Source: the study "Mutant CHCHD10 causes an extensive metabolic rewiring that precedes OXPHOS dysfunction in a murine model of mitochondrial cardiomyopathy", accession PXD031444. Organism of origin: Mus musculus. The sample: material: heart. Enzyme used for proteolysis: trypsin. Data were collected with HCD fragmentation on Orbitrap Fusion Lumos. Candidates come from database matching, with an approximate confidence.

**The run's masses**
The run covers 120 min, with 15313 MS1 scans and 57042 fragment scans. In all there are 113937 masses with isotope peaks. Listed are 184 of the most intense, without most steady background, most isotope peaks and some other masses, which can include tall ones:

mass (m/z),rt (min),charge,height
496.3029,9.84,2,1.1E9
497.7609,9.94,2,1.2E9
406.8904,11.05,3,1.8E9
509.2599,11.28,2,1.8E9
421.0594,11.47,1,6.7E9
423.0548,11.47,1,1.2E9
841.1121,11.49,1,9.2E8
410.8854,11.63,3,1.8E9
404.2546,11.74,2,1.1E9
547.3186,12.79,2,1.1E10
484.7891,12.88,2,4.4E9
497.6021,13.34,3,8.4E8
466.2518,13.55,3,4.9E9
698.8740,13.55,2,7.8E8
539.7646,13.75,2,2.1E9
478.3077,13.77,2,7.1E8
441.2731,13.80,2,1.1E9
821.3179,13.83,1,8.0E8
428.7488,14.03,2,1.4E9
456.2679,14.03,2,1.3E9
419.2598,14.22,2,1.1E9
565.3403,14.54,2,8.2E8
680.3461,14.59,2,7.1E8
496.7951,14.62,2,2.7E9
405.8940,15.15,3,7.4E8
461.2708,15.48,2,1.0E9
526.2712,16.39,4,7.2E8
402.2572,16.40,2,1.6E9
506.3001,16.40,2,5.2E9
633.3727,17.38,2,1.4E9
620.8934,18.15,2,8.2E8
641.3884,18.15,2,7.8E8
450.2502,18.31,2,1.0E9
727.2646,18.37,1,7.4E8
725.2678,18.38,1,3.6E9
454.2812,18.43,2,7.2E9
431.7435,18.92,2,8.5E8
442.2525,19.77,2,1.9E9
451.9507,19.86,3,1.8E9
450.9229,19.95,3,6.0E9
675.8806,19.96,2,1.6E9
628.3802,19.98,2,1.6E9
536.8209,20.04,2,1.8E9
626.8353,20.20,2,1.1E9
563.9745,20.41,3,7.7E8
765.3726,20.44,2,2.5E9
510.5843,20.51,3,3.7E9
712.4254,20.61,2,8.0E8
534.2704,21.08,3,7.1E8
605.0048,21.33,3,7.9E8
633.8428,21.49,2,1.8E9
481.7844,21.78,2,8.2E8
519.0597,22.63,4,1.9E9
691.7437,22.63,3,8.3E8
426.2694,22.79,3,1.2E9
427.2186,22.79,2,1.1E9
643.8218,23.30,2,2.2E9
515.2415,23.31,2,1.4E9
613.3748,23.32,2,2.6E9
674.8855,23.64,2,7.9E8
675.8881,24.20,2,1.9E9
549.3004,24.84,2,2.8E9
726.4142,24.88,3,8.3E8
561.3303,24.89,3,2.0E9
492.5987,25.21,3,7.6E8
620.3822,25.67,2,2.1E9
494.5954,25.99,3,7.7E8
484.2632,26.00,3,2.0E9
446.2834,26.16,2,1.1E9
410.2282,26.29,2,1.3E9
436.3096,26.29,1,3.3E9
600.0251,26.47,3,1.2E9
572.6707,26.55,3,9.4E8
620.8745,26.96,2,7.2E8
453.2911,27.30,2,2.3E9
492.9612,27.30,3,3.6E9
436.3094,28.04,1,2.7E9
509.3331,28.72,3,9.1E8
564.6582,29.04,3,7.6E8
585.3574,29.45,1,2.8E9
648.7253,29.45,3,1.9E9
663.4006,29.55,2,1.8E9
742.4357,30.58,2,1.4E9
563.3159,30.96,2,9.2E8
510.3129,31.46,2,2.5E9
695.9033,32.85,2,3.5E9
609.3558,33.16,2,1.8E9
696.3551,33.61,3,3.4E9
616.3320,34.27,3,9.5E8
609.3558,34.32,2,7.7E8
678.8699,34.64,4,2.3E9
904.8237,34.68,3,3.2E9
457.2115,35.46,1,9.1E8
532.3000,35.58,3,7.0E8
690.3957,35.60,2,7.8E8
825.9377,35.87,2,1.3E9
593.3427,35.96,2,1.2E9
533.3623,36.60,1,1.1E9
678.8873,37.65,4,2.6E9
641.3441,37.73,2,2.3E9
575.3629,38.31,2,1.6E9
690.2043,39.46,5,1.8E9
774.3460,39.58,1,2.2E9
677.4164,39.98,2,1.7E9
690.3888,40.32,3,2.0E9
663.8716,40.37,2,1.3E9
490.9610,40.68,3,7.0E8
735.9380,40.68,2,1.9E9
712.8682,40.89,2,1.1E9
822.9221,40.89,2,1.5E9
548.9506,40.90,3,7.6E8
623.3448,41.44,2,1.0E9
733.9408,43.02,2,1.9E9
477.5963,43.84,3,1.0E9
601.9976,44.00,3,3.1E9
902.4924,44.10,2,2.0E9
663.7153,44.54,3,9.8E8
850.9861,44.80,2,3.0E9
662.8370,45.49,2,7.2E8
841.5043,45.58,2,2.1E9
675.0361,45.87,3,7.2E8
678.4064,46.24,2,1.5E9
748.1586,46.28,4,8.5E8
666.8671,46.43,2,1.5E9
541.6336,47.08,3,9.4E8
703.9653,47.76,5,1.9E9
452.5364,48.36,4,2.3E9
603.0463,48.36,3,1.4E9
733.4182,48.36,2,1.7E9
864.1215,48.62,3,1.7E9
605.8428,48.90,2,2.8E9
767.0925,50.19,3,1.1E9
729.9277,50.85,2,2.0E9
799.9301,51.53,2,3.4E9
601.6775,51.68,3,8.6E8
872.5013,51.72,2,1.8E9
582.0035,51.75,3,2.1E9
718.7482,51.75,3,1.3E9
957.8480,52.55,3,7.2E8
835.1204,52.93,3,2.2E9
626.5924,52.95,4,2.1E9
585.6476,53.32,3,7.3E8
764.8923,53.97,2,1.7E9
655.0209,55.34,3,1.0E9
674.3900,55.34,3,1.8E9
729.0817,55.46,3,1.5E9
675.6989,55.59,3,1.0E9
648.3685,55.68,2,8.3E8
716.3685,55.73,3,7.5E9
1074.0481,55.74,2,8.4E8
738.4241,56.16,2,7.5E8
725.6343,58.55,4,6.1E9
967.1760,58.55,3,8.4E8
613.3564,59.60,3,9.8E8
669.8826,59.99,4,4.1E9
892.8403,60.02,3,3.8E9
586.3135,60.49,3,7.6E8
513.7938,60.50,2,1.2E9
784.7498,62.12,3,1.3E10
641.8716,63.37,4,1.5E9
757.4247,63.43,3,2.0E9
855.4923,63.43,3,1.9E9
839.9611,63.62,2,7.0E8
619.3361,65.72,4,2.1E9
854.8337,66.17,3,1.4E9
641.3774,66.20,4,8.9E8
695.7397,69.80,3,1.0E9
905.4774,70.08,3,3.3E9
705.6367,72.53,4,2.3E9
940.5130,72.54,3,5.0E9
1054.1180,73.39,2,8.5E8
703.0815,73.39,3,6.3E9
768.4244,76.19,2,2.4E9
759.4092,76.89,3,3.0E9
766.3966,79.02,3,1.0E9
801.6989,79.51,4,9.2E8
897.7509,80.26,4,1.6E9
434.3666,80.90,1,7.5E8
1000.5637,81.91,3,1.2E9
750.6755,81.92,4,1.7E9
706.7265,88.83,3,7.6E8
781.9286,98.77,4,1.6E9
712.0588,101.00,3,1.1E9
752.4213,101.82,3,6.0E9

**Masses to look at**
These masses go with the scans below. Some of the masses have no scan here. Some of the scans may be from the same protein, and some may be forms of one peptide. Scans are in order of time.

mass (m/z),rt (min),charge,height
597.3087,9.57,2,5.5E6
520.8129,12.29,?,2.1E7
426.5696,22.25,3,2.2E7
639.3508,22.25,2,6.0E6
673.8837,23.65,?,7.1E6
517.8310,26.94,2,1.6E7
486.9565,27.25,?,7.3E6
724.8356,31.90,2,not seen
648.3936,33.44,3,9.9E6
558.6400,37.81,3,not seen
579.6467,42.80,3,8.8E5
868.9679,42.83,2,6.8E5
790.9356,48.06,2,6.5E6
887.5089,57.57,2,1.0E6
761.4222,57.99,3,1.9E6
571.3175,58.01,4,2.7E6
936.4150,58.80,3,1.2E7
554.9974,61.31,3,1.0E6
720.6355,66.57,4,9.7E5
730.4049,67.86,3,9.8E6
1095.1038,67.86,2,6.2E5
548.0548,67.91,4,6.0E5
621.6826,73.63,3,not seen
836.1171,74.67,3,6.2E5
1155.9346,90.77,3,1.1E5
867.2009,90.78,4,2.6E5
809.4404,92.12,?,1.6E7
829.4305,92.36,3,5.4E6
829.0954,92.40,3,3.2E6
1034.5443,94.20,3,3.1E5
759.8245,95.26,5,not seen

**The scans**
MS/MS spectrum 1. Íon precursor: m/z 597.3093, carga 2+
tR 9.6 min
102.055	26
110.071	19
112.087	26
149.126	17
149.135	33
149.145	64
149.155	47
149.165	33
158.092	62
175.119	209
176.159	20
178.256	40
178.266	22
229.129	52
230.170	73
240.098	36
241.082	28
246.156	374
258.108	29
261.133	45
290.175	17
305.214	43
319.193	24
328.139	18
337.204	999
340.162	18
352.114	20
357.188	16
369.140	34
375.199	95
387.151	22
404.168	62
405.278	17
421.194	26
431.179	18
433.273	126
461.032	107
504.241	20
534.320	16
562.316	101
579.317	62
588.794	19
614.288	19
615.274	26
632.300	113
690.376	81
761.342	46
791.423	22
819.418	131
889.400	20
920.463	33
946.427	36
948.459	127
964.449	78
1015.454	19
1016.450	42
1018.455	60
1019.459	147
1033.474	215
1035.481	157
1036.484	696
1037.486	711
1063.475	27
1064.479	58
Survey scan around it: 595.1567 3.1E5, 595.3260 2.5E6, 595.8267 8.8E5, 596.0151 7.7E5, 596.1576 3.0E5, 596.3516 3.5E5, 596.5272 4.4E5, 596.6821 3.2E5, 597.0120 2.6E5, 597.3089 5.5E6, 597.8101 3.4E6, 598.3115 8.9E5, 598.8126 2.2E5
Fragment ions: 175.119 = y1+ +R; 246.156 = y2+ +A; 375.199 = y3+ +E; 504.241 = y4+ +E; 632.300 = y5+ +Q; 761.342 = y6+ +E; 433.273 = b1+ +[+304.2071]-Q; 562.316 = b2+ +E; 690.376 = b3+ +Q; 819.418 = b4+ +E; 948.459 = b5+ +E; 158.092 = y1-NH3+; 229.129 = y2-NH3+; 357.188 = y3-H2O+; 614.288 = y5-H2O+; 615.274 = y5-NH3+; 405.278 = a1+; 534.320 = a2+; 791.423 = a4+; 920.463 = a5+; 588.794 = prec-NH3++; 369.140 = int(EQE-H2O); 387.151 = int(EQE); 102.055 = imm(E); 112.087 = imm(R-NH3); 305.214 = cleaved tag
Possible identities:
* [+304.2071]-QEQEEAR | 99%

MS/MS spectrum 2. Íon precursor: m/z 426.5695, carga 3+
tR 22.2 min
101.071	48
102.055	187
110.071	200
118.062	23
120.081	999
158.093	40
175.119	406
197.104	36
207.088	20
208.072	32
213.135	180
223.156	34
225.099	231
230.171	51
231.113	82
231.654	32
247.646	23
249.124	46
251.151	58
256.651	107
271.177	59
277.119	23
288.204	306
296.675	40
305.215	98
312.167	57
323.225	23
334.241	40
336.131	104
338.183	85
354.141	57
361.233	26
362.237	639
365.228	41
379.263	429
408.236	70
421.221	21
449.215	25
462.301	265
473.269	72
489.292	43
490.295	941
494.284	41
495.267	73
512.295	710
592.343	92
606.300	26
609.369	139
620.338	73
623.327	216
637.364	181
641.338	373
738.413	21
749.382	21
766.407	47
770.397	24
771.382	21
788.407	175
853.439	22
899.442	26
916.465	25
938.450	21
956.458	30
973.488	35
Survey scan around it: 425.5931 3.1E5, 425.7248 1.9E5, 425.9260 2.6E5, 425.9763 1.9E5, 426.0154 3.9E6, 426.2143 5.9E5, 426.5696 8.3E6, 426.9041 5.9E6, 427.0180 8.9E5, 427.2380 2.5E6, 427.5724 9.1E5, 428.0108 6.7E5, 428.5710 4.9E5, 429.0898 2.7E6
Fragment ions: 175.119 = y1+ +R; 288.204 = y2+ +L; 213.135 = y3++ +H; 512.295 = y4+ +S; 256.651 = y4++; 641.338 = y5+ +E; 788.407 = y6+ +F; 916.465 = y7+ +Q; 362.237 = b1+ +[+304.2071]-G; 490.295 = b2+ +Q; 637.364 = b3+ +F; 766.407 = b4+ +E; 853.439 = b5+ +S; 158.093 = y1-NH3+; 271.177 = y2-NH3+; 408.236 = y3-NH3+; 494.284 = y4-H2O+; 495.267 = y4-NH3+; 247.646 = y4-H2O++; 623.327 = y5-H2O+; 312.167 = y5-H2O++; 770.397 = y6-H2O+; 771.382 = y6-NH3+; 899.442 = y7-NH3+; 473.269 = b2-NH3+; 620.338 = b3-NH3+; 749.382 = b4-NH3+; 334.241 = a1+; 462.301 = a2+; 609.369 = a3+; 738.413 = a4+; 197.104 = int(SH-CO); 207.088 = int(SH-H2O); 223.156 = int(HL-CO); 225.099 = int(SH); 249.124 = int(FE-CO); 251.151 = int(HL); 277.119 = int(FE); 336.131 = int(ESH-H2O); 338.183 = int(SHL); 354.141 = int(ESH); 101.071 = imm(Q); 102.055 = imm(E); 110.071 = imm(H); 120.081 = imm(F); 305.215 = cleaved tag
Possible identities:
* [+304.2071]-GQFESHLR | 99%

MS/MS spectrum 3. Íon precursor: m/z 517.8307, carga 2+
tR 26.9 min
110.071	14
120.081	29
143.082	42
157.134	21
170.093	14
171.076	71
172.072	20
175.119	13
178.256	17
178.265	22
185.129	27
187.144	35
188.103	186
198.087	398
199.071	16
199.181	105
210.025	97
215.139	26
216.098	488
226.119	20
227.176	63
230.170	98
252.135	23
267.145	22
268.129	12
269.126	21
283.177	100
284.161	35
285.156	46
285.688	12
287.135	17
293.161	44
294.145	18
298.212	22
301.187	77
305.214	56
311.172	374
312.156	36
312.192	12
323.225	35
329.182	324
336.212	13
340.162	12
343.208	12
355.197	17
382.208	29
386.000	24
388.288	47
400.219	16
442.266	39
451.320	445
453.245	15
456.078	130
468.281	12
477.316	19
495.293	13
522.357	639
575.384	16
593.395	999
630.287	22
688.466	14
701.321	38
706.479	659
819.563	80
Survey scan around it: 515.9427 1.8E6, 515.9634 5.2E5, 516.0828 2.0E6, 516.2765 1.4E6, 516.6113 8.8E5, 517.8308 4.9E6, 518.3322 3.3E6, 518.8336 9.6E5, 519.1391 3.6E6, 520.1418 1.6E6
Fragment ions: 451.320 = y1+ +K[+304.2071]; 522.357 = y2+ +A; 593.395 = y3+ +A; 706.479 = y4+ +I; 819.563 = y5+ +I; 216.098 = b2+ +NT; 329.182 = b3+ +I; 442.266 = b4+ +I; 575.384 = y3-H2O+; 688.466 = y4-H2O+; 198.087 = b2-H2O+; 199.071 = b2-NH3+; 311.172 = b3-H2O+; 312.156 = b3-NH3+; 495.293 = b5-H2O+; 188.103 = a2+; 301.187 = a3+; 143.082 = int(AA); 157.134 = int(IA-CO); 185.129 = int(IA); 187.144 = int(TI-CO); 199.181 = int(II-CO); 215.139 = int(TI); 227.176 = int(II); 298.212 = int(IIA); 305.214 = cleaved tag
Possible identities:
* NTIIAAK[+304.2071] | 95%

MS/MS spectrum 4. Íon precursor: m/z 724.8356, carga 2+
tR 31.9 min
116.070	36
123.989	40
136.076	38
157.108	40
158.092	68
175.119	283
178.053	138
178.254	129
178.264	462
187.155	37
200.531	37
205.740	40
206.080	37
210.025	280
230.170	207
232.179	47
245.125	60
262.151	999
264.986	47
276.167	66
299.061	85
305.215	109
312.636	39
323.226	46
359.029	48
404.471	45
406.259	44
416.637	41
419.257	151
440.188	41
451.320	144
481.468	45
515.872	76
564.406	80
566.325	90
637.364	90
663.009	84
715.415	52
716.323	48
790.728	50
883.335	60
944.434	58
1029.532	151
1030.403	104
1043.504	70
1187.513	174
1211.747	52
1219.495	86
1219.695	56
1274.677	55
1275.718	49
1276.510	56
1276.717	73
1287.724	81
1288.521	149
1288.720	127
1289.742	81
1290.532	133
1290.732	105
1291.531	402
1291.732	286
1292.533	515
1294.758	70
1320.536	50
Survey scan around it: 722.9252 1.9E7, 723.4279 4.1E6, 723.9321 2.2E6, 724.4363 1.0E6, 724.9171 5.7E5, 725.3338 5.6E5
Fragment ions: 175.119 = y1+ +R; 262.151 = y2+ +S; 883.335 = y8+; 1030.403 = y9+ +F; 419.257 = b1+ +[+304.2071]-N; 566.325 = b2+ +F; 637.364 = b3+ +A; 1187.513 = b8+; 157.108 = y1-H2O+; 158.092 = y1-NH3+; 245.125 = y2-NH3+; 716.323 = prec-NH3++; 305.215 = cleaved tag
Possible identities:
* [+304.2071]-NFASC[+57.0215]MGDSR | 98%

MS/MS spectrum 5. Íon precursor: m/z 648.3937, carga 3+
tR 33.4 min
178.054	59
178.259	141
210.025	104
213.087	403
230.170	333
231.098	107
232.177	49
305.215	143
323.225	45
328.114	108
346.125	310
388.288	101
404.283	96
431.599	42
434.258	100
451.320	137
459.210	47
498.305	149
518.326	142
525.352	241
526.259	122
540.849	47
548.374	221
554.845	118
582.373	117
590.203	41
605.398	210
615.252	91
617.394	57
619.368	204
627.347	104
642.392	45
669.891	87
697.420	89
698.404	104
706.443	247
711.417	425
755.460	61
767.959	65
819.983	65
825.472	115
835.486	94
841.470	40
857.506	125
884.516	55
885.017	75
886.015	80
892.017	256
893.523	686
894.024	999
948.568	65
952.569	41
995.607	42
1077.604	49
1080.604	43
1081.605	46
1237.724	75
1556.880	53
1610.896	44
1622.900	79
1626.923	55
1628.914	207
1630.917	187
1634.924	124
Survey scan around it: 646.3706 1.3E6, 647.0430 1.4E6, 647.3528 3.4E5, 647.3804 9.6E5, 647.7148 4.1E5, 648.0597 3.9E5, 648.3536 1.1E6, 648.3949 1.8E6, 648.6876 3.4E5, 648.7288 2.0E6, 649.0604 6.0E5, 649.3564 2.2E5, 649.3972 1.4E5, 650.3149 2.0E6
Fragment ions: 451.320 = y1+ +K[+304.2071]; 548.374 = y2+ +P; 605.398 = y3+ +G; 706.443 = y4+ +T; 835.486 = y5+ +E; 948.568 = y6+ +L; 1077.604 = y7+ +E; 755.460 = y8++ +K[+304.2071]; 434.258 = b1+ +[+304.2071]-E; 995.607 = b3+ +K[+304.2071]E; 498.305 = b3++; 554.845 = b4++ +L; 1237.724 = b5+ +E; 619.368 = b5++; 669.891 = b6++ +T; 698.404 = b7++ +G; 642.392 = prec-H2O+++; 305.215 = cleaved tag
Possible identities:
* [+304.2071]-EK[+304.2071]ELETGPK[+304.2071] | 99%

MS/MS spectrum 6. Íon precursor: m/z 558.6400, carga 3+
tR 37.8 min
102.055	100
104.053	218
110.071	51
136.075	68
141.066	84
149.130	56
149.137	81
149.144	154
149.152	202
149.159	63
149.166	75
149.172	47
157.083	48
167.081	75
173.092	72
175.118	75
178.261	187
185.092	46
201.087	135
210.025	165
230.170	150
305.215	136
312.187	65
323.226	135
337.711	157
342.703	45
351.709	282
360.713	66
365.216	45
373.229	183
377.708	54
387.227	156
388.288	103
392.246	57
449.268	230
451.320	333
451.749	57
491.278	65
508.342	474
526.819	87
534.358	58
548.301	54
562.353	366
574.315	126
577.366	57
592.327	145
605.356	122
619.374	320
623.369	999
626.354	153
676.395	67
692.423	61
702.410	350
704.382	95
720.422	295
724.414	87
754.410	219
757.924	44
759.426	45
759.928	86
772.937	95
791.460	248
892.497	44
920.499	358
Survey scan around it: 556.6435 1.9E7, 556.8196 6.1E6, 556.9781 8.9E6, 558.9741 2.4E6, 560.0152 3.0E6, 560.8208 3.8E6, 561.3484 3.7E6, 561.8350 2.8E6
Fragment ions: 451.320 = y1+ +K[+304.2071]; 508.342 = y2+ +G; 623.369 = y3+ +N[+0.9840]; 312.187 = y3++; 754.410 = y4+ +M; 377.708 = y4++; 392.246 = b1+ +[+304.2071]-S; 449.268 = b2+ +G; 562.353 = b3+ +L; 619.374 = b4+ +G; 720.422 = b5+ +T; 791.460 = b6+ +A; 920.499 = b7+ +E; 605.356 = y3-H2O+; 702.410 = b5-H2O+; 534.358 = a3+; 692.423 = a5+; 173.092 = int(TA); 201.087 = int(AE); 102.055 = imm(E); 104.053 = imm(M); 305.215 = cleaved tag
Possible identities:
* [+304.2071]-SGLGTAEMN[+0.9840]GK[+304.2071] | 99%

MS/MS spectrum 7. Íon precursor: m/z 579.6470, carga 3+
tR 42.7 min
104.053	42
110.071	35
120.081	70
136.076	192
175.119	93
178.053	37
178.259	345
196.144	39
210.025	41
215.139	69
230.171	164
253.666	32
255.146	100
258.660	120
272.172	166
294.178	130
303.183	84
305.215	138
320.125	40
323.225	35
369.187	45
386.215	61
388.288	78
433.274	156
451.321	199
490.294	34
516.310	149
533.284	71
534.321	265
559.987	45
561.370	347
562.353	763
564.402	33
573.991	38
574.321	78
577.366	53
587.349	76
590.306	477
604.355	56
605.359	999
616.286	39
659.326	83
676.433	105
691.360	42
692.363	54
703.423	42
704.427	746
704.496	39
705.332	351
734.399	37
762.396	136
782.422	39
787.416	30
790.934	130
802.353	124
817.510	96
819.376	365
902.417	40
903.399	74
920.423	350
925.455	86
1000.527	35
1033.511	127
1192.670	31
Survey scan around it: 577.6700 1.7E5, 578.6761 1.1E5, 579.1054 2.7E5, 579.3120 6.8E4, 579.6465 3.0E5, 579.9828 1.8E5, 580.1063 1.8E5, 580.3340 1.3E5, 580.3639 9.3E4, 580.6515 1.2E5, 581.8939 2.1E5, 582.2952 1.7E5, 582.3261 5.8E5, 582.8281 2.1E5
Fragment ions: 175.119 = y1+ +R; 272.172 = y2+ +P; 386.215 = y3+ +N; 533.284 = y4+ +F; 590.306 = y5+ +G; 705.332 = y6+ +N[+0.9840]; 819.376 = y7+ +N; 920.423 = y8+ +T; 1033.511 = y9+ +I; 433.274 = b1+ +[+304.2071]-Q; 534.321 = b2+ +T; 605.359 = b3+ +A; 704.427 = b4+ +V; 817.510 = b5+ +I; 255.146 = y2-NH3+; 369.187 = y3-NH3+; 802.353 = y7-NH3+; 902.417 = y8-H2O+; 903.399 = y8-NH3+; 516.310 = b2-H2O+; 587.349 = b3-H2O+; 577.366 = a3+; 676.433 = a4+; 215.139 = int(IT); 320.125 = int(N[+0.9840]GF); 120.081 = imm(F); 305.215 = cleaved tag
Possible identities:
* [+304.2071]-QTAVITNN[+0.9840]GFNPR | 99%

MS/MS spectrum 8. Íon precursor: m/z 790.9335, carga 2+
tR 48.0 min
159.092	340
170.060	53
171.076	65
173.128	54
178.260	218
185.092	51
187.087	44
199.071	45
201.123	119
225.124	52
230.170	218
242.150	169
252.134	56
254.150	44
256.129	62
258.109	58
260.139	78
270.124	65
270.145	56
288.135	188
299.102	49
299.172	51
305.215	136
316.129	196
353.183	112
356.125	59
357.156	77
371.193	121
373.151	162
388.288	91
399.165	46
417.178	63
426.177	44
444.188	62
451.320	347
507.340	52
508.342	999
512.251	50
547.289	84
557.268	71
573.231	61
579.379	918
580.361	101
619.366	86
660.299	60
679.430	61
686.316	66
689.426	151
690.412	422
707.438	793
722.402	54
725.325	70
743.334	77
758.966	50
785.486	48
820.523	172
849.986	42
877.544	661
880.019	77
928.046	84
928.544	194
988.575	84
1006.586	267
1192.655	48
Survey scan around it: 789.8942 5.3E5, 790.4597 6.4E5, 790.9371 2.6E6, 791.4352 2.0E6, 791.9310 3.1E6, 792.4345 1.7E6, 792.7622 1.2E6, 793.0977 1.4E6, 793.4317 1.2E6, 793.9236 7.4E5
Fragment ions: 451.320 = y1+ +K[+304.2071]; 508.342 = y2+ +G; 579.379 = y3+ +A; 707.438 = y4+ +Q; 820.523 = y5+ +I; 877.544 = y6+ +G; 1006.586 = y7+ +E; 201.123 = b2+ +LS; 689.426 = y4-H2O+; 690.412 = y4-NH3+; 988.575 = y7-H2O+; 270.145 = b3-H2O+; 371.193 = b4-H2O+; 557.268 = b5-H2O+; 686.316 = b6-H2O+; 743.334 = b7-H2O+; 173.128 = a2+; 242.150 = int(IQ); 260.139 = int(TW-CO); 270.124 = int(TW-H2O); 288.135 = int(TW); 299.172 = int(GIQ); 316.129 = int(WE); 373.151 = int(WEG); 399.165 = int(TWE-H2O); 417.178 = int(TWE); 159.092 = imm(W); 305.215 = cleaved tag
Possible identities:
* LSSTWEGIQAGK[+304.2071] | 99%

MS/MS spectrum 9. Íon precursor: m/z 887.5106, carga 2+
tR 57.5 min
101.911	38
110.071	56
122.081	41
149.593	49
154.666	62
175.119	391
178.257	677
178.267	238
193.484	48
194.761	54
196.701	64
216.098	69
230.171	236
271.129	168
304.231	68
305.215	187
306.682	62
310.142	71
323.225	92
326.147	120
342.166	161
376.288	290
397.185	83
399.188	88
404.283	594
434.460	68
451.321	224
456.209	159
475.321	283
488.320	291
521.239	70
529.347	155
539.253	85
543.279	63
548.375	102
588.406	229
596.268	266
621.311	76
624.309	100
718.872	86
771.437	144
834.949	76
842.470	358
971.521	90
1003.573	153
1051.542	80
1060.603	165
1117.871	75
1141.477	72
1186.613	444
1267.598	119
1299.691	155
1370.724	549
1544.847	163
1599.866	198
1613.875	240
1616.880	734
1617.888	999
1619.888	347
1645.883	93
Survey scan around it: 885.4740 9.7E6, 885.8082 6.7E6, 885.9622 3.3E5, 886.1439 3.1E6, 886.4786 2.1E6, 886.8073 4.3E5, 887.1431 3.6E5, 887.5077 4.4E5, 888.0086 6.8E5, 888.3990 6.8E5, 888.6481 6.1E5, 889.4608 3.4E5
Fragment ions: 175.119 = y1+ +R; 488.320 = y4+ +TVL; 771.437 = y7+ +GPE; 842.470 = y8+ +A; 971.521 = y9+ +E; 1186.613 = y11+ +SQ; 1299.691 = y12+ +L; 1370.724 = y13+ +A; 404.283 = b1+ +[+304.2071]-V; 475.321 = b2+ +A; 588.406 = b3+ +L; 1003.573 = b7+; 1060.603 = b8+ +G; 376.288 = a1+; 305.215 = cleaved tag
Possible identities:
* [+304.2071]-VALSQEAGPETVLR | 99%

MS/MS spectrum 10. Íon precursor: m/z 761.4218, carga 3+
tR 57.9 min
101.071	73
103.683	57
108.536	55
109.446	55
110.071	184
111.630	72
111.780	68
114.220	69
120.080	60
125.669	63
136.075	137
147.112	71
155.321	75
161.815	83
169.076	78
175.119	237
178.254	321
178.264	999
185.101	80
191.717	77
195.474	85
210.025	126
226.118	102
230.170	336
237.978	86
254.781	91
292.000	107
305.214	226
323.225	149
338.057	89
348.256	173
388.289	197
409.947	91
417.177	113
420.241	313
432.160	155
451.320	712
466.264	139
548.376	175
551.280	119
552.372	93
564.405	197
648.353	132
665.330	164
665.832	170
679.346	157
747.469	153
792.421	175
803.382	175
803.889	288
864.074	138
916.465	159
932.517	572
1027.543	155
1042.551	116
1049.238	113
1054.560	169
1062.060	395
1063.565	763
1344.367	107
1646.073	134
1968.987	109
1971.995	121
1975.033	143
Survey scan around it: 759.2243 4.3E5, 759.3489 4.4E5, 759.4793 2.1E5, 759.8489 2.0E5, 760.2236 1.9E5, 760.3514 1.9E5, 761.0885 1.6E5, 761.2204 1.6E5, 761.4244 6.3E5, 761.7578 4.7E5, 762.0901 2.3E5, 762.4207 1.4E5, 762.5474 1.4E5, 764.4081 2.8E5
Fragment ions: 451.320 = y1+ +K[+304.2071]; 564.405 = y2+ +I; 420.241 = b1+ +[+304.2071]-D; 551.280 = b2+ +M; 679.346 = b3+ +Q; 792.421 = b4+ +L; 665.330 = b8++; 803.382 = b10++ +FE; 916.465 = b12++ +II; 101.071 = imm(Q); 110.071 = imm(H); 120.080 = imm(F); 305.214 = cleaved tag; 665.832 = b8++ 13C; 803.889 = b10++ 13C
Possible identities:
* [+304.2071]-DMQLHREDFEIIK[+304.2071] | 99%

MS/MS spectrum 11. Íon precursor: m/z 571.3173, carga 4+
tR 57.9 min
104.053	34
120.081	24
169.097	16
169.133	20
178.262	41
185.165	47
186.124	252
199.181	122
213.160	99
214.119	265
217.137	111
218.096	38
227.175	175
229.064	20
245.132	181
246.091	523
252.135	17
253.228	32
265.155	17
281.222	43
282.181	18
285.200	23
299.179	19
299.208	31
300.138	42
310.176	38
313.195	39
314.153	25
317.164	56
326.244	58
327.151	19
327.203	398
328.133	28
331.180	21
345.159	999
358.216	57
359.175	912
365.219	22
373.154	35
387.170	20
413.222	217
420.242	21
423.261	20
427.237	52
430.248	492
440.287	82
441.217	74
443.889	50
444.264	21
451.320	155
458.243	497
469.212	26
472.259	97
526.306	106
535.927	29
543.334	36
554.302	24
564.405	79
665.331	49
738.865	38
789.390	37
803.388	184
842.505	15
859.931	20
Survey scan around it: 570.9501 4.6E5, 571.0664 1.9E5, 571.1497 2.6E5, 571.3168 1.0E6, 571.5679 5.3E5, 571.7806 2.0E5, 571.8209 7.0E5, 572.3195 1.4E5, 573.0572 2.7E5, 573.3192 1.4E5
Same neutral mass as scan 10, at another charge and at about the same time. The peaks in common include scan 10's b1+, b8++, b10++, y1+ and y2+.
Fragment ions: 451.320 = y1+ +K[+304.2071]; 564.405 = y2+ +I; 420.242 = b1+ +[+304.2071]-D; 665.331 = b8++; 443.889 = b8+++; 738.865 = b9++ +F; 803.388 = b10++ +E; 535.927 = b10+++; 859.931 = b11++ +I; 526.306 = y6-NH3++; 104.053 = imm(M); 120.081 = imm(F)
Possible identities:
* [+304.2071]-DMQLHREDFEIIK[+304.2071] | 90%

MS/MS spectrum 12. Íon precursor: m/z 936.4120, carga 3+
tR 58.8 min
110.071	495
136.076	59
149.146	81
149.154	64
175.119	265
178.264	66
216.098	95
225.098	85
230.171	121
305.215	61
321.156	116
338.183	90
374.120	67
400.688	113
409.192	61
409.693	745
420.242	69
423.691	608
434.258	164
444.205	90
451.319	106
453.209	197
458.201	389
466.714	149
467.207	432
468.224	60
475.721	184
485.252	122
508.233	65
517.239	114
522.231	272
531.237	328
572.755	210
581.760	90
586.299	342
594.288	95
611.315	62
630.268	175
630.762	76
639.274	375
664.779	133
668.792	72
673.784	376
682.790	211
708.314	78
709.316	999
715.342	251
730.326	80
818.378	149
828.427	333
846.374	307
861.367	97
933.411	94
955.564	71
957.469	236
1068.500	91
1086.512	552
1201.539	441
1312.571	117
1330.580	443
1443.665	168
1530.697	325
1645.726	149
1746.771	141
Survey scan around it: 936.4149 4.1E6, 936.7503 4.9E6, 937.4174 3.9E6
Fragment ions: 175.119 = y1+ +R; 338.183 = y2+ +Y; 485.252 = y3+ +F; 586.299 = y4+ +T; 715.342 = y5+ +E; 828.427 = y6+ +I; 957.469 = y7+ +E; 1086.512 = y8+ +E; 1201.539 = y9+ +D; 1330.580 = y10+ +E; 1443.665 = y11+ +L; 1530.697 = y12+ +S; 1645.726 = y13+ +D; 1746.771 = y14+ +T; 434.258 = b1+ +[+304.2071]-E; 594.288 = b2+ +C[+57.0215]; 709.316 = b3+ +D; 846.374 = b4+ +H; 423.691 = b4++; 933.411 = b5+ +S; 467.207 = b5++; 531.237 = b6++ +Q; 581.760 = b7++ +T; 639.274 = b8++ +D; 682.790 = b9++ +S; 861.367 = b12++ +LED; 321.156 = y2-NH3+; 468.224 = y3-NH3+; 1068.500 = y8-H2O+; 1312.571 = y10-H2O+; 458.201 = b5-H2O++; 522.231 = b6-H2O++; 572.755 = b7-H2O++; 630.268 = b8-H2O++; 630.762 = b8-NH3++; 673.784 = b9-H2O++; 730.326 = b10-H2O++; 818.378 = a4+; 216.098 = int(SQ); 225.098 = int(HS); 374.120 = int(EDE); 110.071 = imm(H); 136.076 = imm(Y); 305.215 = cleaved tag
Possible identities:
* [+304.2071]-EC[+57.0215]DHSQTDSLEDEEIETFYR | 99%

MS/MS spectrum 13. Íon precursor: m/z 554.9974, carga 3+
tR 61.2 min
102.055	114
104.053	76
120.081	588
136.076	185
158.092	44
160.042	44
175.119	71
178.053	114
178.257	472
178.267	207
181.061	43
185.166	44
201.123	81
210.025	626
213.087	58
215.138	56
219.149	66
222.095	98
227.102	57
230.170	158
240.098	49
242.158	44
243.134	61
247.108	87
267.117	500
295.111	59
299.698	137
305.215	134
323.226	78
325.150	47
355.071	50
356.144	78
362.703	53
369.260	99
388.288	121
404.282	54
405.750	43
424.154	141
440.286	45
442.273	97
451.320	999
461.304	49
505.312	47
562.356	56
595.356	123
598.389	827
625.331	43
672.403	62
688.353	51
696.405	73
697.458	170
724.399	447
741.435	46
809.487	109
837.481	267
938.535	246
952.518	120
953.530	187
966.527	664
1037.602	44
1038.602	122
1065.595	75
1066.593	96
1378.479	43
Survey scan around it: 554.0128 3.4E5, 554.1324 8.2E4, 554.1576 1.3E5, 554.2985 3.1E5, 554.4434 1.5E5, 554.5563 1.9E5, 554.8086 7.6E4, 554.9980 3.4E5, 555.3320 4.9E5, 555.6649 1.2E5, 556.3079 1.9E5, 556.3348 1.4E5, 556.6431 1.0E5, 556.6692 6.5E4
Fragment ions: 451.320 = y1+ +K[+304.2071]; 598.389 = y2+ +F; 299.698 = y2++; 697.458 = y3+ +V; 369.260 = b3+ +VLR; 595.356 = b5+ +PE; 724.399 = b6+ +E; 362.703 = b6++; 837.481 = b7+ +L; 966.527 = b8+ +E; 1065.595 = b9+ +V; 185.166 = a2+; 696.405 = a6+; 809.487 = a7+; 938.535 = a8+; 1037.602 = a9+; 215.138 = int(EL-CO); 227.102 = int(PE); 243.134 = int(EL); 356.144 = int(PEE); 102.055 = imm(E); 120.081 = imm(F); 305.215 = cleaved tag; 1066.593 = b9+ 13C
Possible identities:
* VLRPEELEVFK[+304.2071] | 99%

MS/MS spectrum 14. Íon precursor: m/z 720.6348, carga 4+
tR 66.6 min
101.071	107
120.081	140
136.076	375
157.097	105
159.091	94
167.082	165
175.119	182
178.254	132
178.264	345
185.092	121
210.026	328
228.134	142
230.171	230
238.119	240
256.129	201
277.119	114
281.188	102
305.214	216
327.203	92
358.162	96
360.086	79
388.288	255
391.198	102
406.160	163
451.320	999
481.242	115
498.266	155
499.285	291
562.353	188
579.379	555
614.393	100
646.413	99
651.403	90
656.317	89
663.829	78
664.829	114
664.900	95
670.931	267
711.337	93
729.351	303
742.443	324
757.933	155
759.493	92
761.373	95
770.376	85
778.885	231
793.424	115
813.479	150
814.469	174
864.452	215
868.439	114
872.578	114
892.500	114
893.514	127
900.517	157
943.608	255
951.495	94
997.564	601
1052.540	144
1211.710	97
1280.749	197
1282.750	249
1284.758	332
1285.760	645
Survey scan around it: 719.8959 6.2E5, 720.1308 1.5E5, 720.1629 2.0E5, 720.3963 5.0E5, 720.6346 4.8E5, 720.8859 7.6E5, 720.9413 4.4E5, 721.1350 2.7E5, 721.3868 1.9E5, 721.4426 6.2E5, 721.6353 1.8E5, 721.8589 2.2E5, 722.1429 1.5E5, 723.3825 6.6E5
Fragment ions: 451.320 = y1+ +K[+304.2071]; 579.379 = y2+ +Q; 742.443 = y3+ +Y; 813.479 = y4+ +A; 900.517 = y5+ +S; 997.564 = y6+ +P; 499.285 = y6++; 793.424 = b4+; 864.452 = b5+ +A; 951.495 = b6+ +S; 1052.540 = b7+ +T; 664.829 = b9++ +FE; 729.351 = b10++ +E; 778.885 = b11++ +V; 562.353 = y2-NH3+; 656.317 = b9-NH3++; 770.376 = b11-NH3++; 157.097 = int(PS-CO); 167.082 = int(PS-H2O); 185.092 = int(PS); 228.134 = int(VQ); 238.119 = int(PSA-H2O); 256.129 = int(PSA); 277.119 = int(FE); 327.203 = int(VVQ); 358.162 = int(EEV); 406.160 = int(FEE); 101.071 = imm(Q); 120.081 = imm(F); 136.076 = imm(Y); 305.214 = cleaved tag
Possible identities:
* MDK[+304.2071]NASTFEEVVQVPSAYQK[+304.2071] | 99%

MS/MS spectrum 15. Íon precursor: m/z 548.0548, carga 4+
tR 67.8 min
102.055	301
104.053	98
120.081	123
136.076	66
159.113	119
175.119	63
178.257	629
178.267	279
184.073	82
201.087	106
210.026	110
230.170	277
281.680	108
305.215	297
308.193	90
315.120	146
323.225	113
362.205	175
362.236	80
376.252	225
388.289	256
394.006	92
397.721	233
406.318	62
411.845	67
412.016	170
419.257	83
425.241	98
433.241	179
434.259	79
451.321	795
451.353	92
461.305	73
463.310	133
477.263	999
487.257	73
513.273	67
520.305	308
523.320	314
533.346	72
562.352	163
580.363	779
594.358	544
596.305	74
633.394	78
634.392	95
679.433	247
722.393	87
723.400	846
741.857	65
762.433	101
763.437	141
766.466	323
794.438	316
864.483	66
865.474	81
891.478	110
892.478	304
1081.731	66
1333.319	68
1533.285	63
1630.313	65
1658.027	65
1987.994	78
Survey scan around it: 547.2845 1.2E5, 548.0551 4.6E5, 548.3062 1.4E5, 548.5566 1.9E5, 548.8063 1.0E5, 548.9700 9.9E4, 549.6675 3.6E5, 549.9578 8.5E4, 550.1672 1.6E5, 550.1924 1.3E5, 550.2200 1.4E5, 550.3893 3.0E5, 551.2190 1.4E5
Fragment ions: 451.321 = y1+ +K[+304.2071]; 580.363 = y2+ +E; 679.433 = y3+ +V; 766.466 = y4+ +S; 376.252 = b1+ +[+304.2071]-A; 523.320 = b2+ +F; 594.358 = b3+ +A; 723.400 = b4+ +E; 794.438 = b5+ +A; 865.474 = b6+ +A; 562.352 = y2-H2O+; 281.680 = y2-H2O++; 102.055 = imm(E); 120.081 = imm(F); 305.215 = cleaved tag
Possible identities:
* [+304.2071]-AFAEAAGSAETLSVEK[+304.2071] | 99%

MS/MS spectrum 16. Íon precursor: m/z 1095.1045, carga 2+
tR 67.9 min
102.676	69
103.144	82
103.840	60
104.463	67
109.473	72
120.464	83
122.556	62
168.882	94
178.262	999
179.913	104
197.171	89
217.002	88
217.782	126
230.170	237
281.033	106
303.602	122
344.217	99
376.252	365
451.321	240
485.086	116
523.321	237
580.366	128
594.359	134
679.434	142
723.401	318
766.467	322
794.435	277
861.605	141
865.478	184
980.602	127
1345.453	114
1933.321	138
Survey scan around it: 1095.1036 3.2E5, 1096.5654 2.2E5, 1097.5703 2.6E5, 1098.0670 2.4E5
Same neutral mass as scan 15, at another charge and at about the same time. Shared peaks include that scan's b3+, b4+, b5+, b6+, y1+, y2+, y3+ and y4+.
Fragment ions: 451.321 = y1+ +K[+304.2071]; 580.366 = y2+ +E; 679.434 = y3+ +V; 766.467 = y4+ +S; 980.602 = y6+ +TL; 376.252 = b1+ +[+304.2071]-A; 523.321 = b2+ +F; 594.359 = b3+ +A; 723.401 = b4+ +E; 794.435 = b5+ +A; 865.478 = b6+ +A
Possible identities:
* [+304.2071]-AFAEAAGSAETLSVEK[+304.2071] | 99%

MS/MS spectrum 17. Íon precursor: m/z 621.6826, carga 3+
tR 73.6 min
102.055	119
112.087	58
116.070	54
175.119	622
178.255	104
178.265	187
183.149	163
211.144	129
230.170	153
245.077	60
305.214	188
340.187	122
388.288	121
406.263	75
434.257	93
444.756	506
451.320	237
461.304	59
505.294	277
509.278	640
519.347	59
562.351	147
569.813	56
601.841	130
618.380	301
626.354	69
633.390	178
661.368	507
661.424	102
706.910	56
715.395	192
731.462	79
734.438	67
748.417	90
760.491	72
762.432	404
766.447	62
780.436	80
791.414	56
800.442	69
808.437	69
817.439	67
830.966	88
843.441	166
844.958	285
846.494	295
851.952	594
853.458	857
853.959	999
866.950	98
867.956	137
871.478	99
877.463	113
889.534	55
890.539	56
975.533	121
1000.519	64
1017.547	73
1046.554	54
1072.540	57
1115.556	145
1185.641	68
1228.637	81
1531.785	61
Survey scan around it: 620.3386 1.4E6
Fragment ions: 175.119 = y1+ +R; 661.368 = y5+; 444.756 = y7++ +AR; 1017.547 = y8+ +E; 509.278 = y8++; 715.395 = y12++; 434.257 = b1+ +[+304.2071]-E; 505.294 = b2+ +A; 618.380 = b3+ +L; 731.462 = b4+ +L; 846.494 = b5+ +D; 975.533 = b6+ +E; 601.841 = b8++ +AR; 706.910 = b10++ +PL; 780.436 = b11++ +F; 844.958 = b12++ +E; 800.442 = y6-NH3+; 871.478 = y7-NH3+; 1000.519 = y8-NH3+; 1115.556 = y9-NH3+; 1228.637 = y10-NH3+; 1185.641 = b8-NH3+; 406.263 = a1+; 183.149 = int(PL-CO); 211.144 = int(PL); 245.077 = int(DE); 102.055 = imm(E); 112.087 = imm(R-NH3); 305.214 = cleaved tag
Possible identities:
* [+304.2071]-EALLDEARPLFER | 99%

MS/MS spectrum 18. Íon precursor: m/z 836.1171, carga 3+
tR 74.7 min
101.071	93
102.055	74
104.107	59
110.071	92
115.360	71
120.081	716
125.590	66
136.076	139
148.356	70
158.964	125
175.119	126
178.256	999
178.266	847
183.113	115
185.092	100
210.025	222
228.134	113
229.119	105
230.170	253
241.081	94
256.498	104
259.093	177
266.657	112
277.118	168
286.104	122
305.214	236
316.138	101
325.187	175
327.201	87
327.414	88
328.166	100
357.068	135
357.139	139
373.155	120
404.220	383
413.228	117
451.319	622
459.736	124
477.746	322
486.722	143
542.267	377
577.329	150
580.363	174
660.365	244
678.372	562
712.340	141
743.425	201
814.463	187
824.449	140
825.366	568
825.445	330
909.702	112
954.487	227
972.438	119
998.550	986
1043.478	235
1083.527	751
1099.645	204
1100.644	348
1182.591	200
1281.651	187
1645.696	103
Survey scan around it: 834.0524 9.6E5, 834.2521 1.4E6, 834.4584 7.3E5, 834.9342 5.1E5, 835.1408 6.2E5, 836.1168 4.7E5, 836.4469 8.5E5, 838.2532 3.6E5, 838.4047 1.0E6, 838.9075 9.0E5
Fragment ions: 451.319 = y1+ +K[+304.2071]; 580.363 = y2+ +Q[+0.9840]; 743.425 = y3+ +Y; 814.463 = y4+ +A; 998.550 = y6+ +PS; 577.329 = b3+ +[+304.2071]-NAS; 678.372 = b4+ +T; 825.445 = b5+ +F; 954.487 = b6+ +E; 1083.527 = b7+ +E; 1182.591 = b8+ +V; 1281.651 = b9+ +V; 660.365 = b4-H2O+; 325.187 = int(QVP); 327.201 = int(VVQ); 101.071 = imm(Q); 102.055 = imm(E); 120.081 = imm(F); 136.076 = imm(Y); 305.214 = cleaved tag
Possible identities:
* [+304.2071]-NASTFEEVVQVPSAYQ[+0.9840]K[+304.2071] | 99%

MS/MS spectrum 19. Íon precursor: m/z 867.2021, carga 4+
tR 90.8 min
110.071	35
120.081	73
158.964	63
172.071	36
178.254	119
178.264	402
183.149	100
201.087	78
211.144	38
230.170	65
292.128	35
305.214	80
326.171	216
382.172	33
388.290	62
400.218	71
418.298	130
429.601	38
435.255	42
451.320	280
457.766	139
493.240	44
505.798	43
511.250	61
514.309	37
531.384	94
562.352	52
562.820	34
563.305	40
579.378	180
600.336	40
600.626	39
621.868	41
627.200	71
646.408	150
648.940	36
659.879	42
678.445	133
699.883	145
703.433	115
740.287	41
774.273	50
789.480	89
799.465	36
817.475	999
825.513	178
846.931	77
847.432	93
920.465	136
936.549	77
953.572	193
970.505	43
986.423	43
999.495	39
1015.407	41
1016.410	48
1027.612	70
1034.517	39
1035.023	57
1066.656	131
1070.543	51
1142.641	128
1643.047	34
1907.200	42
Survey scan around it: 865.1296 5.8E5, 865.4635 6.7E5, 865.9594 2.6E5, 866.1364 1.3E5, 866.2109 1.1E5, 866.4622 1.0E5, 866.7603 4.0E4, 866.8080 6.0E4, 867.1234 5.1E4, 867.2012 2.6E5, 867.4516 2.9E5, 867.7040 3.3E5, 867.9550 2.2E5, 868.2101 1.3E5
Fragment ions: 451.320 = y1+ +K[+304.2071]; 579.378 = y2+ +Q; 678.445 = y3+ +V; 825.513 = y4+ +F; 953.572 = y5+ +Q; 1066.656 = y6+ +I; 659.879 = y8++ +DH; 846.931 = y12++; 920.465 = y13++ +F; 1034.517 = y15++ +EV; 418.298 = b1+ +[+304.2071]-L; 531.384 = b2+ +L; 646.408 = b3+ +D; 703.433 = b4+ +G; 817.475 = b5+ +N; 1027.612 = b7+ +PL; 1142.641 = b8+ +D; 562.352 = y2-NH3+; 936.549 = y5-NH3+; 799.465 = b5-H2O+; 789.480 = a5+; 172.071 = int(GN); 183.149 = int(PL-CO); 201.087 = int(AE); 211.144 = int(PL); 292.128 = int(FGS); 326.171 = int(PLD); 511.250 = int(PLDGQ); 110.071 = imm(H); 120.081 = imm(F); 305.214 = cleaved tag; 847.432 = y12++ 13C; 1035.023 = y15++ 13C
Possible identities:
* [+304.2071]-LLDGNPLDGQAEVFGSDDDHIQFVQK[+304.2071] | 99%

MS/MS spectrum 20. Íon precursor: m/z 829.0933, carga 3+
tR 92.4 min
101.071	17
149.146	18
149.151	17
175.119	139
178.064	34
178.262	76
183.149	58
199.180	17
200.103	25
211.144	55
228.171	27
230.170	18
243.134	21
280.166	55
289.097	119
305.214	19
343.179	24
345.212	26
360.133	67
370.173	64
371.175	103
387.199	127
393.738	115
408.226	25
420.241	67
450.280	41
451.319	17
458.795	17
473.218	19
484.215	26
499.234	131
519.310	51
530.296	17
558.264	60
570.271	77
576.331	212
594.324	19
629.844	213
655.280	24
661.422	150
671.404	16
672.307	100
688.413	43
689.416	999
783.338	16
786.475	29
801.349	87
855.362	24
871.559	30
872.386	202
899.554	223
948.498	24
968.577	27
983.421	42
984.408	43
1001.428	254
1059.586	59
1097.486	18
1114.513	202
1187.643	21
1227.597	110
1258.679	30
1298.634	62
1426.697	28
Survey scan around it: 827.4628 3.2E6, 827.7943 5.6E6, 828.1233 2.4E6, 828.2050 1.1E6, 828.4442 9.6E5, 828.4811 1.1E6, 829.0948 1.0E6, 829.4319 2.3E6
Fragment ions: 175.119 = y1+ +R; 387.199 = y3+ +PD; 558.264 = y5+ +GN; 672.307 = y6+ +N; 801.349 = y7+ +E; 872.386 = y8+ +A; 1001.428 = y9+ +E; 1114.513 = y10+ +L; 1227.597 = y11+ +L; 1298.634 = y12+ +A; 1426.697 = y13+ +Q; 420.241 = b1+ +[+304.2071]-D; 519.310 = b2+ +V; 576.331 = b3+ +G; 689.416 = b4+ +L; 786.475 = b5+ +P; 899.554 = b6+ +L; 1059.586 = b7+ +C[+57.0215]; 1187.643 = b8+ +Q; 1258.679 = b9+ +A; 370.173 = y3-NH3+; 484.215 = y4-NH3+; 655.280 = y6-NH3+; 783.338 = y7-H2O+; 855.362 = y8-NH3+; 983.421 = y9-H2O+; 984.408 = y9-NH3+; 1097.486 = y10-NH3+; 671.404 = b4-H2O+; 661.422 = a4+; 871.559 = a6+; 183.149 = int(LP-CO); 200.103 = int(QA); 211.144 = int(LP); 243.134 = int(LE); 289.097 = int(C[+57.0215]Q); 360.133 = int(C[+57.0215]QA); 371.175 = int(PLC[+57.0215]); 473.218 = int(LC[+57.0215]QA); 499.234 = int(PLC[+57.0215]Q); 570.271 = int(PLC[+57.0215]QA); 101.071 = imm(Q); 305.214 = cleaved tag
Possible identities:
* [+304.2071]-DVGLPLC[+57.0215]QALLEAENGNPDR | 99%

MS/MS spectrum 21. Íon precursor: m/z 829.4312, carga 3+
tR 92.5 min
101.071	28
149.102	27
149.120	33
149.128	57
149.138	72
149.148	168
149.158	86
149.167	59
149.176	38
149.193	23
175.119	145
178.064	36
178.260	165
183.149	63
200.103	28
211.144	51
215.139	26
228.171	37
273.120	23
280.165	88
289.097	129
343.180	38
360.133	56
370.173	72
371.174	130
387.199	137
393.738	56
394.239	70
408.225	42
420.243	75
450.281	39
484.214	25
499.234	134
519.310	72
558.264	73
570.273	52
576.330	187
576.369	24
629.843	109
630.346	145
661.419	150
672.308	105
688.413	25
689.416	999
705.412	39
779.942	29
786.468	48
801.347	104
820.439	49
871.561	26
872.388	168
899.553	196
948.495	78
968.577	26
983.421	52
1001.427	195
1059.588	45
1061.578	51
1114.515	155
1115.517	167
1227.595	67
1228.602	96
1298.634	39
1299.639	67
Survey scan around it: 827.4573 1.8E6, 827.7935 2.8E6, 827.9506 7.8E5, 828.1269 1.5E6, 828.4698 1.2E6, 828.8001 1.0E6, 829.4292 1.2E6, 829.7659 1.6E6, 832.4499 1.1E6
Fragment ions: 175.119 = y1+ +R; 387.199 = y3+ +PD; 558.264 = y5+ +GN; 672.308 = y6+ +N; 801.347 = y7+ +E; 872.388 = y8+ +A; 1001.427 = y9+ +E; 1114.515 = y10+ +L; 1227.595 = y11+ +L; 1298.634 = y12+ +A; 420.243 = b1+ +[+304.2071]-D; 519.310 = b2+ +V; 576.330 = b3+ +G; 689.416 = b4+ +L; 786.468 = b5+ +P; 899.553 = b6+ +L; 1059.588 = b7+ +C[+57.0215]; 273.120 = y2-NH3+; 370.173 = y3-NH3+; 484.214 = y4-NH3+; 983.421 = y9-H2O+; 661.419 = a4+; 871.561 = a6+; 183.149 = int(LP-CO); 200.103 = int(QA); 211.144 = int(LP); 289.097 = int(C[+57.0215]Q); 360.133 = int(C[+57.0215]QA); 371.174 = int(PLC[+57.0215]); 499.234 = int(PLC[+57.0215]Q); 570.273 = int(PLC[+57.0215]QA); 101.071 = imm(Q); 1115.517 = y10+ 13C; 1228.602 = y11+ 13C; 1299.639 = y12+ 13C
Possible identities:
* [+304.2071]-DVGLPLC[+57.0215]QALLEAENGNPDR selected as M+1 | 99%

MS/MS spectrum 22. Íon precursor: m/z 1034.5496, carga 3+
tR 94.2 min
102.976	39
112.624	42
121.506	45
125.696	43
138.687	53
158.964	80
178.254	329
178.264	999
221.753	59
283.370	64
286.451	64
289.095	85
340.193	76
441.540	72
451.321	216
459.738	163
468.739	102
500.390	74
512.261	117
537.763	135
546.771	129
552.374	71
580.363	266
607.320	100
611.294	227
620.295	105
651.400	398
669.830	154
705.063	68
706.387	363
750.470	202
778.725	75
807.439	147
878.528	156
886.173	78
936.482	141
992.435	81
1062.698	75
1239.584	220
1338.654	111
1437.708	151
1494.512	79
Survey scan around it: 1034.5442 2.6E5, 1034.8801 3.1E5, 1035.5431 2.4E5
Fragment ions: 451.321 = y1+ +K[+304.2071]; 580.363 = y2+ +E; 651.400 = y3+ +A; 750.470 = y4+ +V; 878.528 = y5+ +Q; 607.320 = b3+ +[+304.2071]-GNM; 706.387 = b4+ +V; 807.439 = b5+ +T; 936.482 = b6+ +E; 1239.584 = b9+ +SSE; 1338.654 = b10+ +V
Possible identities:
* [+304.2071]-GNMVTESSEVVAVC[+57.0215]QSLQQVAEK[+304.2071] | 90%

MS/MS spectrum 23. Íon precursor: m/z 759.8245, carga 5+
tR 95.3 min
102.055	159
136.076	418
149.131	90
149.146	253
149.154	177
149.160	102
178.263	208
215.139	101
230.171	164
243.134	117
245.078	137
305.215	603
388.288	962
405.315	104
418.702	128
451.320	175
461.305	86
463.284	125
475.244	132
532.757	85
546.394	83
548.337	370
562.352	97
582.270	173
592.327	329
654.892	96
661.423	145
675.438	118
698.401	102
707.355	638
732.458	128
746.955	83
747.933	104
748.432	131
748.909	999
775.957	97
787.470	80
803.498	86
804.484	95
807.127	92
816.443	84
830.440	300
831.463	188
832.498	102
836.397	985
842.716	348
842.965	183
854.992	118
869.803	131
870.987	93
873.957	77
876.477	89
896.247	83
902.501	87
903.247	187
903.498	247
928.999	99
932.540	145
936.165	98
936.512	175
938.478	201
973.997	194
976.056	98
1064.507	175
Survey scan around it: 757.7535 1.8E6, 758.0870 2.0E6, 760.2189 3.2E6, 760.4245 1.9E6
Fragment ions: -
Possible identities: unknown

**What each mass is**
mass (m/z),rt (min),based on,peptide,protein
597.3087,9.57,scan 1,[+304.2071]-QEQEEAR,Cttn
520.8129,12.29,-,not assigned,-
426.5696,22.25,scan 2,[+304.2071]-GQFESHLR,Asah1
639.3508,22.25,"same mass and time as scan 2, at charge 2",[+304.2071]-GQFESHLR,Asah1
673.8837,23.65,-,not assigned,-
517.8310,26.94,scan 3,NTIIAAK[+304.2071],Mthfd2 (or a close relative)
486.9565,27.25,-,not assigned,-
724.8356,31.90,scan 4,[+304.2071]-NFASC[+57.0215]MGDSR,Ivns1abp
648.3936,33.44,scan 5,[+304.2071]-EK[+304.2071]ELETGPK[+304.2071],Cttn
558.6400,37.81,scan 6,[+304.2071]-SGLGTAEMN[+0.9840]GK[+304.2071],Ivns1abp
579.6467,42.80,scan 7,[+304.2071]-QTAVITNN[+0.9840]GFNPR,Plcd1
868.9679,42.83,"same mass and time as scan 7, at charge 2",[+304.2071]-QTAVITNN[+0.9840]GFNPR,Plcd1
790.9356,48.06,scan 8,LSSTWEGIQAGK[+304.2071],Taldo1
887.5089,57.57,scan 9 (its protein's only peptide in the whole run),[+304.2071]-VALSQEAGPETVLR,Rusf1 (rests on one peptide)
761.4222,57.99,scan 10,[+304.2071]-DMQLHREDFEIIK[+304.2071],Cdc42bpb
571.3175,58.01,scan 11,[+304.2071]-DMQLHREDFEIIK[+304.2071],Cdc42bpb
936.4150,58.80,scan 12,[+304.2071]-EC[+57.0215]DHSQTDSLEDEEIETFYR,Plcd1
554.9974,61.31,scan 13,VLRPEELEVFK[+304.2071],Mthfd2
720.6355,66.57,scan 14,MDK[+304.2071]NASTFEEVVQVPSAYQK[+304.2071],Cttn
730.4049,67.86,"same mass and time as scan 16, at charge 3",[+304.2071]-AFAEAAGSAETLSVEK[+304.2071],Plcd1
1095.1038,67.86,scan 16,[+304.2071]-AFAEAAGSAETLSVEK[+304.2071],Plcd1
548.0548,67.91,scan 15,[+304.2071]-AFAEAAGSAETLSVEK[+304.2071],Plcd1
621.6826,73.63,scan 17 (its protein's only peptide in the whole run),[+304.2071]-EALLDEARPLFER,Dohh (rests on one peptide)
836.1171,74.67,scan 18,[+304.2071]-NASTFEEVVQVPSAYQ[+0.9840]K[+304.2071],Cttn
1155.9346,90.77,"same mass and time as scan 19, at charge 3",[+304.2071]-LLDGNPLDGQAEVFGSDDDHIQFVQK[+304.2071],Ivns1abp
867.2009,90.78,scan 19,[+304.2071]-LLDGNPLDGQAEVFGSDDDHIQFVQK[+304.2071],Ivns1abp
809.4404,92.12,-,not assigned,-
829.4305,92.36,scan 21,[+304.2071]-DVGLPLC[+57.0215]QALLEAENGNPDR selected as M+1,Ttc38
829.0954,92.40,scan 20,[+304.2071]-DVGLPLC[+57.0215]QALLEAENGNPDR,Ttc38
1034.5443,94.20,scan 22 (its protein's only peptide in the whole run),[+304.2071]-GNMVTESSEVVAVC[+57.0215]QSLQQVAEK[+304.2071],Mms19 (rests on one peptide)
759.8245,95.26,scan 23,not assigned,-

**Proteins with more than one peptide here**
- Scans 1, 5, 14 and 18: 4 peptides of Src substrate cortactin (Cttn, Q60598). These scans cover residues 71-79, 317-336 and 382-388 of its 546 residues.
- Scans 3 and 13: 2 peptides of Bifunctional methylenetetrahydrofolate dehydrogenase/cyclohydrolase, mitochondrial (Mthfd2, P18155). These scans cover residues 323-329 and 331-341 of its 350 residues. 1 of the peptides could also come from a close relative.
- Scans 4, 6 and 19: 3 peptides of Influenza virus NS1A-binding protein homolog (Ivns1abp, Q920Q8). These scans cover residues 139-148, 231-256 and 359-369 of its 642 residues.
- Scans 7, 12, 15 and 16: 3 peptides of 1-phosphatidylinositol 4,5-bisphosphate phosphodiesterase delta-1 (Plcd1, Q8R3B1). These scans cover residues 187-206, 217-232 and 671-683 of its 756 residues.